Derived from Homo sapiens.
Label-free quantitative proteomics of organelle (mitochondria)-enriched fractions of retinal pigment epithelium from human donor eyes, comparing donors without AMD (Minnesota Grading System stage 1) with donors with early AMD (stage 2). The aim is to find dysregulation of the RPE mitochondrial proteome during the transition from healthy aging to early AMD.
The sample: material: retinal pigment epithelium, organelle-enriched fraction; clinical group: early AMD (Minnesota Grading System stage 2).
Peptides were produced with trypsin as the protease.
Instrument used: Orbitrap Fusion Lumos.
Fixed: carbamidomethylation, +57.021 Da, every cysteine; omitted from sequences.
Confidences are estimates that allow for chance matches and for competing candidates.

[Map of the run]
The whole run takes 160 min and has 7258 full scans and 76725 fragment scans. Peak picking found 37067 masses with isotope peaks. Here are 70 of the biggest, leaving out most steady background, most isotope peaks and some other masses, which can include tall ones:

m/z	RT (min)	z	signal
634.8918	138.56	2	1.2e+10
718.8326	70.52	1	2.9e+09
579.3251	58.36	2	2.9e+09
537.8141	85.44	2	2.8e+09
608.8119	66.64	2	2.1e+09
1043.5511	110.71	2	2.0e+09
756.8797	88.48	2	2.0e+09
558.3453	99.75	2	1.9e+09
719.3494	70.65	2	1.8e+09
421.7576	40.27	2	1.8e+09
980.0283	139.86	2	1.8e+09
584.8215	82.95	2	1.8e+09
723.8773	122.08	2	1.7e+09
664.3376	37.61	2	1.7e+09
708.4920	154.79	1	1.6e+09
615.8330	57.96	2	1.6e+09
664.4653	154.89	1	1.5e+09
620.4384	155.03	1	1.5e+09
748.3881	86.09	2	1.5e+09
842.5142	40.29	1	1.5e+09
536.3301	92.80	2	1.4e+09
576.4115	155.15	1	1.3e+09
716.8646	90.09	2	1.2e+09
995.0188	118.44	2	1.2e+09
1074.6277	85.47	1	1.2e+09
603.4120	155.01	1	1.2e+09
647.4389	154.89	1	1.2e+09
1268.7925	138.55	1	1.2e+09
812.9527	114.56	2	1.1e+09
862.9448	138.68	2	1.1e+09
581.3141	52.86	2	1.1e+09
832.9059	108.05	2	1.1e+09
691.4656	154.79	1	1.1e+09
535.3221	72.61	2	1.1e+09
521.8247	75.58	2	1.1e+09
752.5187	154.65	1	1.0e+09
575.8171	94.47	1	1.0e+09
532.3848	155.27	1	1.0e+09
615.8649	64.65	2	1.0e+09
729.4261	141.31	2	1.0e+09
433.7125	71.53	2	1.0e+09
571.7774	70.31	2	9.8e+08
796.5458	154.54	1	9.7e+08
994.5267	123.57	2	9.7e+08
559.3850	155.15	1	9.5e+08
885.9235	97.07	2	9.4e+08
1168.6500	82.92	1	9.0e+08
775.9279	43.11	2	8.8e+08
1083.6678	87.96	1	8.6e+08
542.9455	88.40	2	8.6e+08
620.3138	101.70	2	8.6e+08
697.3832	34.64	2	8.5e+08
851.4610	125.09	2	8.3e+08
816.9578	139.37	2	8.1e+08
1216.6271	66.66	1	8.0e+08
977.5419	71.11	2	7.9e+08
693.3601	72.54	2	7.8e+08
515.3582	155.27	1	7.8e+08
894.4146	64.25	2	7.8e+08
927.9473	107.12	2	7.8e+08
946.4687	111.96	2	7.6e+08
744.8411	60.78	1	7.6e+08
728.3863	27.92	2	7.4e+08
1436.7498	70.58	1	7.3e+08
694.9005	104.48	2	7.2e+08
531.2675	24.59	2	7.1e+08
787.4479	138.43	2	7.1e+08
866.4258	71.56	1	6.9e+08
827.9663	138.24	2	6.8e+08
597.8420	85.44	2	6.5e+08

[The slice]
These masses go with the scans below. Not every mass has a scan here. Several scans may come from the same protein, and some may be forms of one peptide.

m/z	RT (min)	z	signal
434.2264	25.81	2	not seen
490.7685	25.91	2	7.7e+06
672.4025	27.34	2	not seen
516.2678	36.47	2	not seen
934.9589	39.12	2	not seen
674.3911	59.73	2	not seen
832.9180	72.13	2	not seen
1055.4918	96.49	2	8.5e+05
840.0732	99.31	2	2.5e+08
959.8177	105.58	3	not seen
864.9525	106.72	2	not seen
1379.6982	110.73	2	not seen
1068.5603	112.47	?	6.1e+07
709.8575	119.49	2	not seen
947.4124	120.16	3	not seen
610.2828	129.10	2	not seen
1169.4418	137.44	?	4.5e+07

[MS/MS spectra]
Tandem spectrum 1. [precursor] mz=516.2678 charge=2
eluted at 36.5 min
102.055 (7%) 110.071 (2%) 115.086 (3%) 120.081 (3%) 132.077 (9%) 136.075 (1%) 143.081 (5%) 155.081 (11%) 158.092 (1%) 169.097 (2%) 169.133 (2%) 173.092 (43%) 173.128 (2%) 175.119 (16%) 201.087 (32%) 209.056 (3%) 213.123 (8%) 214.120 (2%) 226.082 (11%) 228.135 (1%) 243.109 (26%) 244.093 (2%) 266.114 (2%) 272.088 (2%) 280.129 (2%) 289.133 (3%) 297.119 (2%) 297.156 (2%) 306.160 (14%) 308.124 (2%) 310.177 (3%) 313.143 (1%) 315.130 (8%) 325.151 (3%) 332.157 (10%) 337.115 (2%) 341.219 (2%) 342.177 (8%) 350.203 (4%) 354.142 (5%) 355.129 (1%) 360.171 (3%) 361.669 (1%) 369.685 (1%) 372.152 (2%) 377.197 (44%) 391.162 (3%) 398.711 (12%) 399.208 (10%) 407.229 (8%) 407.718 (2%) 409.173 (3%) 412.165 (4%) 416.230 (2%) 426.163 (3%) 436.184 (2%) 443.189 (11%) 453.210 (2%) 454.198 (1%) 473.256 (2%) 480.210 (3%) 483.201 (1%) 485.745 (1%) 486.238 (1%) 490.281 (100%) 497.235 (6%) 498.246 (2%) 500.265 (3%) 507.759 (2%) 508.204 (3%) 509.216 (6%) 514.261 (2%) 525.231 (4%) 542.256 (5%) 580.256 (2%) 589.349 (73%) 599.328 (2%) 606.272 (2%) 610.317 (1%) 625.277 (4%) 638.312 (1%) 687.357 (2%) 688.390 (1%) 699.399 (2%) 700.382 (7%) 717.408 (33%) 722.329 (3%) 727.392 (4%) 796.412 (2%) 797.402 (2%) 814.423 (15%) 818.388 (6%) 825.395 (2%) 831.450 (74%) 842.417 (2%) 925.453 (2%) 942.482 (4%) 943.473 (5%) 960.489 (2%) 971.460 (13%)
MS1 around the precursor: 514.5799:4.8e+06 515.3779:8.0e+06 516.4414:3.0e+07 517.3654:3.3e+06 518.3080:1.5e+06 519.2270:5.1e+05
Annotation: y1 = 175.119 | y2 = 306.160 | y3 = 377.197 | y4 = 490.281 | y5 = 589.349 | y6 = 717.408 | y7 = 831.450 | y7++ = 416.230 | y8 = 960.489 | b2 = 201.087 | b3 = 315.130 | b4 = 443.189 | b5 = 542.256 | y1-NH3 = 158.092 | y2-NH3 = 289.133 | y3-NH3 = 360.171 | y4-NH3 = 473.256 | y6-NH3 = 700.382 | y7-NH3 = 814.423 | y7-NH3++ = 407.718 | y8-H2O = 942.482 | y8-NH3 = 943.473 | b3-H2O = 297.119 | b4-NH3 = 426.163 | b5-NH3 = 525.231 | b6-NH3 = 638.312 | a2 = 173.092 | a5 = 514.261 | prec-NH3++ = 507.759 | internal EN-H2O = 226.082 | internal QV = 228.135 | internal NQ = 243.109 | internal EN = 244.093 | internal QVL = 341.219 | internal NQV = 342.177 | internal ENQ-H2O = 354.142 | internal ENQ = 372.152 | immonium E = 102.055
Putative peptide: AENQVLAMR [99%]
From: B-cell receptor-associated protein 31 (BCAP31, P51572)

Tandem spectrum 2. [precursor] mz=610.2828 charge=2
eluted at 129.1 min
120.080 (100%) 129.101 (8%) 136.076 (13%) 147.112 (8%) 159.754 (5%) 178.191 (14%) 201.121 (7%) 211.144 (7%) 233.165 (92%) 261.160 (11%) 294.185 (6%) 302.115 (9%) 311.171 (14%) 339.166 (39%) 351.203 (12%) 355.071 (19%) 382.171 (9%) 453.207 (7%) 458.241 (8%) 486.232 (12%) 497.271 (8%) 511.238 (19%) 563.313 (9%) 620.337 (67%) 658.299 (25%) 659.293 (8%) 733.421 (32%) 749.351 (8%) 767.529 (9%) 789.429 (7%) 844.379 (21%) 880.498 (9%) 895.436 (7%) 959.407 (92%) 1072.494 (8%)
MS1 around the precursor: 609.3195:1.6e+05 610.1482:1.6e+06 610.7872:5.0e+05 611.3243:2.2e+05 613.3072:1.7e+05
Annotation: y1 = 147.112 | y2 = 294.185 | y3 = 351.203 | y4 = 511.238 | y5 = 658.299 | y6 = 844.379 | y7 = 959.407 | y8 = 1072.494 | b2 = 261.160 | y1-H2O = 129.101 | a2 = 233.165 | internal DW = 302.115 | immonium F = 120.080
Putative peptide: FIDWFCGFK [99%]
From: Sodium/myo-inositol cotransporter (SLC5A3, P53794)

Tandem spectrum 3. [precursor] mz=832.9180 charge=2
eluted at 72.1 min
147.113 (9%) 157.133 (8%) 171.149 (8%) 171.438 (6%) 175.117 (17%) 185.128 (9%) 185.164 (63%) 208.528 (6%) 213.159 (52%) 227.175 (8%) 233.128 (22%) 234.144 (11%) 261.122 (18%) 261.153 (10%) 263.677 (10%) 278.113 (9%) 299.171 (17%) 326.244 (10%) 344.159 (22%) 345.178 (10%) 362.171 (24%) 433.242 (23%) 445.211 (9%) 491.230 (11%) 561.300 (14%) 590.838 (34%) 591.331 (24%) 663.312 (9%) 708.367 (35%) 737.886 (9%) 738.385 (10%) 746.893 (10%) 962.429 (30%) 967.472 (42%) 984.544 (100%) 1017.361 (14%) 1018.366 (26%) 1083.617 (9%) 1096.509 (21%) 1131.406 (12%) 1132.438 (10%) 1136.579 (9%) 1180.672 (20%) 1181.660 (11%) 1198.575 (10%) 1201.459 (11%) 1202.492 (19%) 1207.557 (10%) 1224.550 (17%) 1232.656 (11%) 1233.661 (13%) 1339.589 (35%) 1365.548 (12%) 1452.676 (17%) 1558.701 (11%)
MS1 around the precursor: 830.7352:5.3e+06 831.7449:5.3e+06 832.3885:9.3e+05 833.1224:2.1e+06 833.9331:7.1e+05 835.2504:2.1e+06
Annotation: y1 = 147.113 | y2 = 234.144 | y4 = 433.242 | y5 = 561.300 | y6 = 708.367 | y8 = 967.472 | y9 = 1096.509 | y11 = 1339.589 | y12 = 1452.676 | b2 = 213.159 | b3 = 326.244 | y3-NH3 = 345.178 | a2 = 185.164
Putative peptide: VLLDQECVFQAQSK [99%]
From: 1-phosphatidylinositol 4,5-bisphosphate phosphodiesterase epsilon-1 (PLCE1, Q9P212)

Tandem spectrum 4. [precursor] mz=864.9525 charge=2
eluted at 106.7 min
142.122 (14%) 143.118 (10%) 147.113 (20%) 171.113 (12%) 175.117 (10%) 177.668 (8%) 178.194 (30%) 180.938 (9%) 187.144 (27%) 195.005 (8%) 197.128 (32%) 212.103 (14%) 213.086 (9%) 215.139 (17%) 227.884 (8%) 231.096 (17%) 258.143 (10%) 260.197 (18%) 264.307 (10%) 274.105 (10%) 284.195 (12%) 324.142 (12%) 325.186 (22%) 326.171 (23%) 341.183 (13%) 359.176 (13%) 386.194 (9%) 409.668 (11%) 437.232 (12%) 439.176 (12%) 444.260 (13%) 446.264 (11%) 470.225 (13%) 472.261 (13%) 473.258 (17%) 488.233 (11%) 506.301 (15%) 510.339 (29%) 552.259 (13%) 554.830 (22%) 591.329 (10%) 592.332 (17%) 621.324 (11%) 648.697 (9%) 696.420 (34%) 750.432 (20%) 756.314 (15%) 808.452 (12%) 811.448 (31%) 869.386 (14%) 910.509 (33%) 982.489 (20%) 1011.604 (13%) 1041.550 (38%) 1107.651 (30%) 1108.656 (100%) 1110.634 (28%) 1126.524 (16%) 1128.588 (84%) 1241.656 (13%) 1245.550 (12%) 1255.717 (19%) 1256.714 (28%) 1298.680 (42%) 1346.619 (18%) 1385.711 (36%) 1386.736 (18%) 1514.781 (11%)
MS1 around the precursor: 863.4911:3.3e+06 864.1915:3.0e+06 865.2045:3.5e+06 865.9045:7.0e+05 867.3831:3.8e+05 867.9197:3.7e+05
Annotation: y1 = 147.113 | y2 = 260.197 | y4 = 510.339 | y5 = 696.420 | y6 = 811.448 | y7 = 910.509 | y8 = 1041.550 | y9 = 1128.588 | y10 = 1241.656 | y11 = 1298.680 | y12 = 1385.711 | y13 = 1514.781 | b2 = 215.139 | b5 = 488.233 | b2-H2O = 197.128 | b3-H2O = 326.171 | b5-H2O = 470.225 | a2 = 187.144 | internal SGL = 258.143 | internal ESG = 274.105 | internal WHL = 437.232 | internal DWHL = 552.259
Putative peptide: LTESGLSMVDWHLIK [99%]
From: Heme A synthase COX15 (COX15, Q7KZN9)

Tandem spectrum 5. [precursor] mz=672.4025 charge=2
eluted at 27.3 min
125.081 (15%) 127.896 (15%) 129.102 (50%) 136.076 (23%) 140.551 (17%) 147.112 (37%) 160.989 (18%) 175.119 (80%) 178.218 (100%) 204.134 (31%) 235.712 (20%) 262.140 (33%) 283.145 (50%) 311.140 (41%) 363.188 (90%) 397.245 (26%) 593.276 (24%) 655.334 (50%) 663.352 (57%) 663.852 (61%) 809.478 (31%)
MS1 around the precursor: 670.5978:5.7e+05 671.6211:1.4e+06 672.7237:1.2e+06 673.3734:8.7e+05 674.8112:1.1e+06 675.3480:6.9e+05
Annotation: -
Putative peptide: unknown

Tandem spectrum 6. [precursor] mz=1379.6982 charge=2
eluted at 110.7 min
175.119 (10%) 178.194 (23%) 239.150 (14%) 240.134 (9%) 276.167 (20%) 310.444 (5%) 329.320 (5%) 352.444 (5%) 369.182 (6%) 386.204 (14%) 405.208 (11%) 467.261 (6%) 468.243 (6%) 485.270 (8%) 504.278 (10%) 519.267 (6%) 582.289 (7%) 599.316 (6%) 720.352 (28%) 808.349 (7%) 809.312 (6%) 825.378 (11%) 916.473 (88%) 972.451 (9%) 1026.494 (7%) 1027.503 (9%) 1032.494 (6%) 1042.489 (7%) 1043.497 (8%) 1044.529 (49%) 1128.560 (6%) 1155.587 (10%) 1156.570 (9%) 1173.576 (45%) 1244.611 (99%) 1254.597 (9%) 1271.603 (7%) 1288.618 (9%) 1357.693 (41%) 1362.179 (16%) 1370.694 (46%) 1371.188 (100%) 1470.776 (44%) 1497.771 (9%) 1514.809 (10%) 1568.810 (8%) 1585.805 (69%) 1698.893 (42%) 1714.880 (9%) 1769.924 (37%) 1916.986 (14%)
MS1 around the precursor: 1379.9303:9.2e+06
Annotation: y1 = 175.119 | y2 = 276.167 | y3 = 405.208 | y4 = 504.278 | y6 = 720.352 | y8 = 916.473 | y9 = 1044.529 | y11 = 1244.611 | y12 = 1357.693 | y13 = 1470.776 | y15 = 1698.893 | y16 = 1769.924 | y17 = 1916.986 | b3 = 386.204 | b4 = 485.270 | b5 = 599.316 | b10 = 1173.576 | b11 = 1288.618 | b14 = 1585.805 | b15 = 1714.880 | y9-NH3 = 1027.503 | y20-H2O++ = 1128.560 | b2-H2O = 239.150 | b2-NH3 = 240.134 | b3-NH3 = 369.182 | b4-H2O = 467.261 | b4-NH3 = 468.243 | b5-NH3 = 582.289 | b7-NH3 = 825.378 | b8-NH3 = 972.451 | b9-H2O = 1042.489 | b10-H2O = 1155.587 | b10-NH3 = 1156.570 | b11-NH3 = 1271.603 | b13-NH3 = 1497.771 | b14-NH3 = 1568.810 | prec-H2O++ = 1370.694 | prec-NH3++ = 1371.188 | b9-H2O isotope = 1043.497
Putative peptide: QKEVNENFAIDLIAEQPVSEVETR [99%]
From: NADH dehydrogenase [ubiquinone] iron-sulfur protein 6, mitochondrial (NDUFS6, O75380)

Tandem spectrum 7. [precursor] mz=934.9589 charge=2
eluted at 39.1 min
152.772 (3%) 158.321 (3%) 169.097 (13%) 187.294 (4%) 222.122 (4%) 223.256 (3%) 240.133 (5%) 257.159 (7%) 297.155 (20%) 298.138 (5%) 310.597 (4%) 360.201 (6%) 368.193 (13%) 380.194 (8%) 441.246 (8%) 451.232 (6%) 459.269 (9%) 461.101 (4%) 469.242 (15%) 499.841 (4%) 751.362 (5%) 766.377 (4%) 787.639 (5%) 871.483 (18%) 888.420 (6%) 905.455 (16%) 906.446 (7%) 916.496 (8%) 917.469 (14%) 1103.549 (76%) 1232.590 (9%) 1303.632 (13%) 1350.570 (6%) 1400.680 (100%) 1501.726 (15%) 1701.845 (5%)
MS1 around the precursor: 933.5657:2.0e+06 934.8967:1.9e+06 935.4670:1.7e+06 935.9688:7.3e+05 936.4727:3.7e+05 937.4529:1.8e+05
Annotation: y3 = 360.201 | y4 = 459.269 | y6 = 751.362 | y8 = 905.455 | y10 = 1103.549 | y11 = 1232.590 | y12 = 1303.632 | y13 = 1400.680 | y14 = 1501.726 | b2 = 169.097 | b3 = 240.133 | b4 = 368.193 | b5 = 469.242 | b8 = 766.377 | y8-NH3 = 888.420 | b3-H2O = 222.122 | b5-H2O = 451.232 | a5 = 441.246 | internal PAQ = 297.155 | internal PAE = 298.138
Putative peptide: APAQTPAEPTPGYEVGQR [99%]
From: Tuberin (TSC2, P49815)

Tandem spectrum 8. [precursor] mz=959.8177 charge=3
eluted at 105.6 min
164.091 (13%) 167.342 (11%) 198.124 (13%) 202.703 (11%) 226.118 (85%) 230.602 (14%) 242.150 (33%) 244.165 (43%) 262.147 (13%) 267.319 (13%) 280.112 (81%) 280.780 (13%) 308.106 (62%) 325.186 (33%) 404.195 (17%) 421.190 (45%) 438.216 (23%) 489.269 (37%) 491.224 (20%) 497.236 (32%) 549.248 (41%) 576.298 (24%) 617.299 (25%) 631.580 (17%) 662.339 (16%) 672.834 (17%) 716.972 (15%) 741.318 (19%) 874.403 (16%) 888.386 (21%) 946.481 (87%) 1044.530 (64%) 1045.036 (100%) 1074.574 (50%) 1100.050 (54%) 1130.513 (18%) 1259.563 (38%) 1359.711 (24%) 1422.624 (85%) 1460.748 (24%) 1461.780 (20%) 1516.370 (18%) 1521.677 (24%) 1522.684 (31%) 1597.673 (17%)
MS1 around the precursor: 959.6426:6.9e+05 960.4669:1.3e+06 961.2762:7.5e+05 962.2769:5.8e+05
Annotation: y5 = 489.269 | y6 = 576.298 | y10 = 946.481 | y11 = 1074.574 | y13 = 1359.711 | y20++ = 1044.530 | b2 = 308.106 | b3 = 421.190 | b4 = 549.248 | b5 = 662.339 | y21-NH3++ = 1100.050 | a2 = 280.112 | internal QP-CO = 198.124 | internal QP = 226.118 | internal LQ = 242.150 | y20++ isotope = 1045.036
Putative peptide: CFLQLQPDNSTLTWVKPTTASPASSK [90%]
From: 1-phosphatidylinositol 4,5-bisphosphate phosphodiesterase epsilon-1 (PLCE1, Q9P212)
Likely interfering peptide: GDPQVYEELFSYSCPK/2 at m/z 959.93, with y2 = 244.165 | y3 = 404.195 | y4 = 491.224 | b5 = 497.236 | y6 = 741.318 | y7 = 888.386 | y9 = 1130.513 | y10 = 1259.563 | y11 = 1422.624

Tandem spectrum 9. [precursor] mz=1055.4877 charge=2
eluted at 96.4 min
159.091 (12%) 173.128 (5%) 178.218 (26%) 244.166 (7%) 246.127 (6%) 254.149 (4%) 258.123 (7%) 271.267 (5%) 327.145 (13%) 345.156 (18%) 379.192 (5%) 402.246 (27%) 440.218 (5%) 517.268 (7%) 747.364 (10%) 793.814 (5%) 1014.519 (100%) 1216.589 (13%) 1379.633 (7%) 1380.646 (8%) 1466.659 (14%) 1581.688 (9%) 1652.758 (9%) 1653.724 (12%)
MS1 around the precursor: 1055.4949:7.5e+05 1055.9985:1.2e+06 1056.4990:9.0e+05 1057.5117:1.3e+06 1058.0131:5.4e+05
Annotation: y4 = 402.246 | y5 = 517.268 | y7 = 747.364 | y10 = 1014.519 | y12 = 1216.589 | y13 = 1379.633 | y14 = 1466.659 | y15 = 1581.688 | y16 = 1652.758 | b2 = 258.123 | b3 = 345.156 | b3-H2O = 327.145 | immonium W = 159.091 | y13 isotope = 1380.646
Putative peptide: WASLADSYSDPGLTEDGLGR [99%]
From: Centrosomal protein of 170 kDa protein B (CEP170B, Q9Y4F5)

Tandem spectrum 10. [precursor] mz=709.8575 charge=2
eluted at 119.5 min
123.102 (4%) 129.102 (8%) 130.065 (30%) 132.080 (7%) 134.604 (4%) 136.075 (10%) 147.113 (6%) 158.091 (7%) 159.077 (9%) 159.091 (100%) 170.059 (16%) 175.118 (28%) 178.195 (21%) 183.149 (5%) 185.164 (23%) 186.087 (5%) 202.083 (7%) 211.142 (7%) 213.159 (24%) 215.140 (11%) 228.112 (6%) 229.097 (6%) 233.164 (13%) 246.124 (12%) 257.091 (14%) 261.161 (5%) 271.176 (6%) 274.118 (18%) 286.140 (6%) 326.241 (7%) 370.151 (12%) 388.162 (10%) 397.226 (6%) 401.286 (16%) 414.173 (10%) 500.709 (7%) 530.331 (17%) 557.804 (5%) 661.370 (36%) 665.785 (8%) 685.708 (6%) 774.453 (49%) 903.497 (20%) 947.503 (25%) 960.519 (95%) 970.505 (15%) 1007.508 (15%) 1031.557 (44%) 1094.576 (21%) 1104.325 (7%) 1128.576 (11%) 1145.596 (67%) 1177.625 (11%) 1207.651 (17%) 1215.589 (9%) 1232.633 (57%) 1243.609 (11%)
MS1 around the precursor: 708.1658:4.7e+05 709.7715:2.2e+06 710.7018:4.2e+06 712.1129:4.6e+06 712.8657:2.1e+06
Annotation: y1 = 175.118 | y3 = 401.286 | y4 = 530.331 | y5 = 661.370 | y6 = 774.453 | y7 = 903.497 | y8 = 960.519 | y9 = 1031.557 | y10 = 1145.596 | y11 = 1232.633 | b2 = 274.118 | b3 = 388.162 | y1-NH3 = 158.091 | y2-NH3 = 271.176 | y10-NH3 = 1128.576 | b3-H2O = 370.151 | a2 = 246.124 | internal NA = 186.087 | internal SN = 202.083 | immonium W = 159.091
Putative peptide: WSNAGELMELIR [99%]
From: Translation initiation factor eIF2B subunit beta (EIF2B2, P49770)

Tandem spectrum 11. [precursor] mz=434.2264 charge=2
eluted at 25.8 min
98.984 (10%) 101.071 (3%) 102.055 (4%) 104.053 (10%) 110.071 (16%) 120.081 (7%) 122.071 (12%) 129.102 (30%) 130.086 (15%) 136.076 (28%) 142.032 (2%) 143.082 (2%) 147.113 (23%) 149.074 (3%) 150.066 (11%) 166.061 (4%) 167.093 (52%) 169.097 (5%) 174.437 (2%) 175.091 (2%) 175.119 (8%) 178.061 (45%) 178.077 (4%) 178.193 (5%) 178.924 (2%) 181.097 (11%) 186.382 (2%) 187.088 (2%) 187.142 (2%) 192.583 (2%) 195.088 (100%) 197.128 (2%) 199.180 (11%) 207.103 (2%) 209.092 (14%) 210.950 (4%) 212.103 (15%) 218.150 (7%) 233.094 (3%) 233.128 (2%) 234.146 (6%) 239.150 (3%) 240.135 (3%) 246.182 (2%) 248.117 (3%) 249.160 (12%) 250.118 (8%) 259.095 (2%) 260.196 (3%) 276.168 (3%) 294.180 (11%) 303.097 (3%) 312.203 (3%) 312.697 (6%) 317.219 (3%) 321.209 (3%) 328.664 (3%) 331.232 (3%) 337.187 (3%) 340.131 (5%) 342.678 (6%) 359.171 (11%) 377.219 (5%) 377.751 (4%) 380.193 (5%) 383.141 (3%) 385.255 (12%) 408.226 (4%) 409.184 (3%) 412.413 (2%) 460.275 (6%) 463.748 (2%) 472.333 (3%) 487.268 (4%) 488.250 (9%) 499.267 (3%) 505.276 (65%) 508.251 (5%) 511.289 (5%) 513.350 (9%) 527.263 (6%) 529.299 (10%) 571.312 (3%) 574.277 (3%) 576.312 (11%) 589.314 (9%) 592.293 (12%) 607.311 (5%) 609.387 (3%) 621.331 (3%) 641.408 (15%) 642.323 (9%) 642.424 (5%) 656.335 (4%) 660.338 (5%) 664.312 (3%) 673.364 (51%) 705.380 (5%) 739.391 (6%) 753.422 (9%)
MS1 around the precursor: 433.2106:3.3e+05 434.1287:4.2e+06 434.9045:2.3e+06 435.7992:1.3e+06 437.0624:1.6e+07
Annotation: y1 = 147.113 | y2 = 294.180 | y3 = 408.226 | y4 = 505.276 | y5 = 576.312 | y6 = 673.364 | y6++ = 337.187 | b2 = 195.088 | b6 = 574.277 | y1-H2O = 129.102 | y1-NH3 = 130.086 | y2-H2O = 276.168 | y4-H2O = 487.268 | y4-NH3 = 488.250 | y6-NH3 = 656.335 | a2 = 167.093 | internal PA = 169.097 | internal PN = 212.103 | internal PNF = 359.171 | internal PAPN = 380.193 | internal PAPNF = 527.263 | immonium H = 110.071 | immonium F = 120.081
Putative peptide: GHPAPNFK [99%]
From: Peroxiredoxin-1 (PRDX1, Q06830)

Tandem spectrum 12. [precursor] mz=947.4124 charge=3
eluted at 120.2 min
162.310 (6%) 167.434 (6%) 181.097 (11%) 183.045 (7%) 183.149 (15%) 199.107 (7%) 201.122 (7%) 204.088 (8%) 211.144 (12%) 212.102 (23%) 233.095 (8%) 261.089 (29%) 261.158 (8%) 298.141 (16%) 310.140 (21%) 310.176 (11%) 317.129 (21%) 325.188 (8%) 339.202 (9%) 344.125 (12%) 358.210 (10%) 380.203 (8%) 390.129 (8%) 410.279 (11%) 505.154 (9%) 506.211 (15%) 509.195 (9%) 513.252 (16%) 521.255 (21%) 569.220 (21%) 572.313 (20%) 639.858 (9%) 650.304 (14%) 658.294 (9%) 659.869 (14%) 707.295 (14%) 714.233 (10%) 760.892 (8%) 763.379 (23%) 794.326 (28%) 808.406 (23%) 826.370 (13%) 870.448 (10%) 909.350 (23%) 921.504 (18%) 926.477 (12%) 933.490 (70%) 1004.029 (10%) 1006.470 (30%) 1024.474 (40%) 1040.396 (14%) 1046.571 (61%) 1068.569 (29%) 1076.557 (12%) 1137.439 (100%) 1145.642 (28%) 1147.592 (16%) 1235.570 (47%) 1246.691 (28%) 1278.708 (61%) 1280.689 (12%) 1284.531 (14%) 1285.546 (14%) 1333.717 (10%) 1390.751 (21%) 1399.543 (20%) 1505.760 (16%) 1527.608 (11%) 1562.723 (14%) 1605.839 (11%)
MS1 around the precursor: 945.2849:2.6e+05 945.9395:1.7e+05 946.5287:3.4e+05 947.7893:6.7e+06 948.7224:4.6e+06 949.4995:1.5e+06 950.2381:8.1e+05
Annotation: y4 = 506.211 | y6 = 707.295 | y7 = 794.326 | y8 = 909.350 | y9 = 1040.396 | y10 = 1137.439 | y10++ = 569.220 | y11 = 1284.531 | y12 = 1399.543 | y14 = 1527.608 | b3 = 317.129 | internal PEA = 298.141
Putative peptide: GVCISPEAIVTADGADFPMDSSNGNCR [90%]
From: Secreted frizzled-related protein 3 (FRZB, Q92765)

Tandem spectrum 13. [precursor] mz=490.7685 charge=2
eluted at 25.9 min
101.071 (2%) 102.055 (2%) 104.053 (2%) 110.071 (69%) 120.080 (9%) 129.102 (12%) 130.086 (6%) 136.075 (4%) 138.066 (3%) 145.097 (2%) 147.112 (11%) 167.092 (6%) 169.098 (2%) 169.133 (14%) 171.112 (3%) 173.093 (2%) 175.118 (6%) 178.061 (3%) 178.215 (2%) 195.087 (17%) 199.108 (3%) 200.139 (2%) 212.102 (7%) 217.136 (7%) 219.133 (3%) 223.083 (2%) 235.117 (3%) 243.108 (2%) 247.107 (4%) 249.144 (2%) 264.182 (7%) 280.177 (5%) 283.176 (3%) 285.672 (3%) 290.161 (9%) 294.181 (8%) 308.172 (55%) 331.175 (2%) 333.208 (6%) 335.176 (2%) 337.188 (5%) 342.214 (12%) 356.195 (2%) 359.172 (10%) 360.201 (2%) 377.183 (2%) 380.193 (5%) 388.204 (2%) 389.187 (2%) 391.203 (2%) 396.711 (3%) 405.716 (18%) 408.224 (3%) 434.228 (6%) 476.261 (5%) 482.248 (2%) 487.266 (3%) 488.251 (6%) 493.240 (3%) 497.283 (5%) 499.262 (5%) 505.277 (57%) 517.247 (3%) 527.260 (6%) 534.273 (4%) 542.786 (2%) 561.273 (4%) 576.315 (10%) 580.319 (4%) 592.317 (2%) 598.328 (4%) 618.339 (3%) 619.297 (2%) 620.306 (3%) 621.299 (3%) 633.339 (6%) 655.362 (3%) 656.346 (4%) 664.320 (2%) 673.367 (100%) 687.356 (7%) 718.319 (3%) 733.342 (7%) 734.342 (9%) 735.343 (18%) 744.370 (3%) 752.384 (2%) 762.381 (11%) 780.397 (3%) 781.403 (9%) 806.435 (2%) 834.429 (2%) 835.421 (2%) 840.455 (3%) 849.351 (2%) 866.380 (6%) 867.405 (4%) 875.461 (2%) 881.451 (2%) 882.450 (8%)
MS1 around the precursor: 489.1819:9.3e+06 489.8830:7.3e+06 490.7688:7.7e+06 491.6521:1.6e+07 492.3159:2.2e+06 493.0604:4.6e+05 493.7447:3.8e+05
Relative to scan 11, this peptide measures about 113.08 Da heavier. The peaks in common include that scan's y1, y2, y3, y4, y5, y6 and y6++. Moved by the same mass: scan 11's b2 to 308.172 (b3 here), b6 to 687.356 (b7 here).
Annotation: y1 = 147.112 | y2 = 294.181 | y3 = 408.224 | y4 = 505.277 | y5 = 576.315 | y6 = 673.367 | y6++ = 337.188 | y7++ = 405.716 | y8++ = 434.228 | b2 = 171.112 | b3 = 308.172 | b5 = 476.261 | b7 = 687.356 | b8 = 834.429 | y1-H2O = 129.102 | y1-NH3 = 130.086 | y4-H2O = 487.266 | y4-NH3 = 488.251 | y6-NH3 = 656.346 | b3-H2O = 290.161 | b7-H2O++ = 335.176 | a3 = 280.177 | a8 = 806.435 | internal GH-CO = 167.092 | internal PA = 169.098 | internal GH = 195.087 | internal PN = 212.102 | internal HP = 235.117 | internal PAPN = 380.193 | internal PAPNF = 527.260 | immonium H = 110.071 | immonium F = 120.080
Putative peptide: IGHPAPNFK [99%]
From: Peroxiredoxin-1 (PRDX1, Q06830)
Likely interfering peptide: LMNQMNAR/2 at m/z 489.24, with y1 = 175.118 | b3 = 359.172 | y3 = 360.201 | y5 = 619.297 | y6 = 733.342

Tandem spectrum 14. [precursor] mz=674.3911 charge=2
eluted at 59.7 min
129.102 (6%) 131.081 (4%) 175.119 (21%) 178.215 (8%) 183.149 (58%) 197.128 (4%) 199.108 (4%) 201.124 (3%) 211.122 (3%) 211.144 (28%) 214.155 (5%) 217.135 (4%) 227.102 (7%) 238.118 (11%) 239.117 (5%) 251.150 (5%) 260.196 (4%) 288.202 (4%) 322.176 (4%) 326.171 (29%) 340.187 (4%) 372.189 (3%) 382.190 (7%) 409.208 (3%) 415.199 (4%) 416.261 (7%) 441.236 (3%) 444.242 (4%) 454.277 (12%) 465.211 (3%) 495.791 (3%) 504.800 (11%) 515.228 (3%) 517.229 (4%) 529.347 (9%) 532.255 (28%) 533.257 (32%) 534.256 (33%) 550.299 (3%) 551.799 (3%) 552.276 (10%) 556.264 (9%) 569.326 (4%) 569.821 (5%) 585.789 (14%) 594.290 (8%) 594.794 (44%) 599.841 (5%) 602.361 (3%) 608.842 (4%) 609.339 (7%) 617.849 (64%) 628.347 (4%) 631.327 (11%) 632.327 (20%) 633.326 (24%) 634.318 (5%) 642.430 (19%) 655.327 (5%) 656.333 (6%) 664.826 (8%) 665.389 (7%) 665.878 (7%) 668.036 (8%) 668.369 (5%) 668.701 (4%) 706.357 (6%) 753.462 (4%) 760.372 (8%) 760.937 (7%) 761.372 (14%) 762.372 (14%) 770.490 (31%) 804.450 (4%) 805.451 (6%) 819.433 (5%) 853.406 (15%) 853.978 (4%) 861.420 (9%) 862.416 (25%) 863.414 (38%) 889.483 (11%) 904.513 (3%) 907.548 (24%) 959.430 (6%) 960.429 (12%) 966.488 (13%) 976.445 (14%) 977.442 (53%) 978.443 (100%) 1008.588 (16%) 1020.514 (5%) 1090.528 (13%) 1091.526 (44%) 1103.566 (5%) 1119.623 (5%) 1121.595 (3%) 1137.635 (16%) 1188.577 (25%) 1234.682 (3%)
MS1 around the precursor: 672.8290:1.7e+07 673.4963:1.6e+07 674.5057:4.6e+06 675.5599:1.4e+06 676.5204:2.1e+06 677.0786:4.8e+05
Annotation: y1 = 175.119 | y2 = 288.202 | y3 = 416.261 | y4 = 529.347 | y5 = 642.430 | y6 = 770.490 | y7 = 907.548 | y7++ = 454.277 | y8 = 1008.588 | y8++ = 504.800 | y9 = 1137.635 | y9++ = 569.326 | y10 = 1234.682 | y10++ = 617.849 | b2 = 211.144 | b3 = 340.187 | b4 = 441.236 | b6 = 706.357 | b7 = 819.433 | y6-NH3 = 753.462 | y8-H2O++ = 495.791 | y9-H2O = 1119.623 | y10-H2O++ = 608.842 | y10-NH3++ = 609.339 | b3-H2O = 322.176 | a2 = 183.149 | prec-H2O++ = 665.389 | prec-NH3++ = 665.878 | internal PETH = 465.211
Putative peptide: LPETHQLLQLR [99%]
From: Heme A synthase COX15 (COX15, Q7KZN9)

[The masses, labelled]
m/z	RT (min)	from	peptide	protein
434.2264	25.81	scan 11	GHPAPNFK	PRDX1
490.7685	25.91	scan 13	IGHPAPNFK	PRDX1
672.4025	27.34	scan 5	unassigned	-
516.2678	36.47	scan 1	AENQVLAMR	BCAP31
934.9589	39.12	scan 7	APAQTPAEPTPGYEVGQR	TSC2
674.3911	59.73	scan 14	LPETHQLLQLR	COX15
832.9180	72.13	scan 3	VLLDQECVFQAQSK	PLCE1
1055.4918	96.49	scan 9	WASLADSYSDPGLTEDGLGR	CEP170B
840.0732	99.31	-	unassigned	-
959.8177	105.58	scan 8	CFLQLQPDNSTLTWVKPTTASPASSK	PLCE1
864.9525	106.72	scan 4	LTESGLSMVDWHLIK	COX15
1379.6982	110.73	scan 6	QKEVNENFAIDLIAEQPVSEVETR	NDUFS6
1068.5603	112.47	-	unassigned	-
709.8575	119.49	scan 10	WSNAGELMELIR	EIF2B2
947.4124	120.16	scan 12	GVCISPEAIVTADGADFPMDSSNGNCR	FRZB
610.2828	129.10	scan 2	FIDWFCGFK	SLC5A3
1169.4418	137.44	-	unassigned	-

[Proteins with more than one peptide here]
- Scans 3 and 8: 2 peptides of 1-phosphatidylinositol 4,5-bisphosphate phosphodiesterase epsilon-1 (PLCE1, Q9P212). These scans cover residues 880-905 and 2211-2224 of its 2302 residues.
- Scans 4 and 14: 2 peptides of Heme A synthase COX15 (COX15, Q7KZN9). These scans cover residues 92-106 and 251-261 of its 410 residues.
- Scans 11 and 13: 2 peptides of Peroxiredoxin-1 (PRDX1, Q06830). These scans cover residues 8-16 of its 199 residues.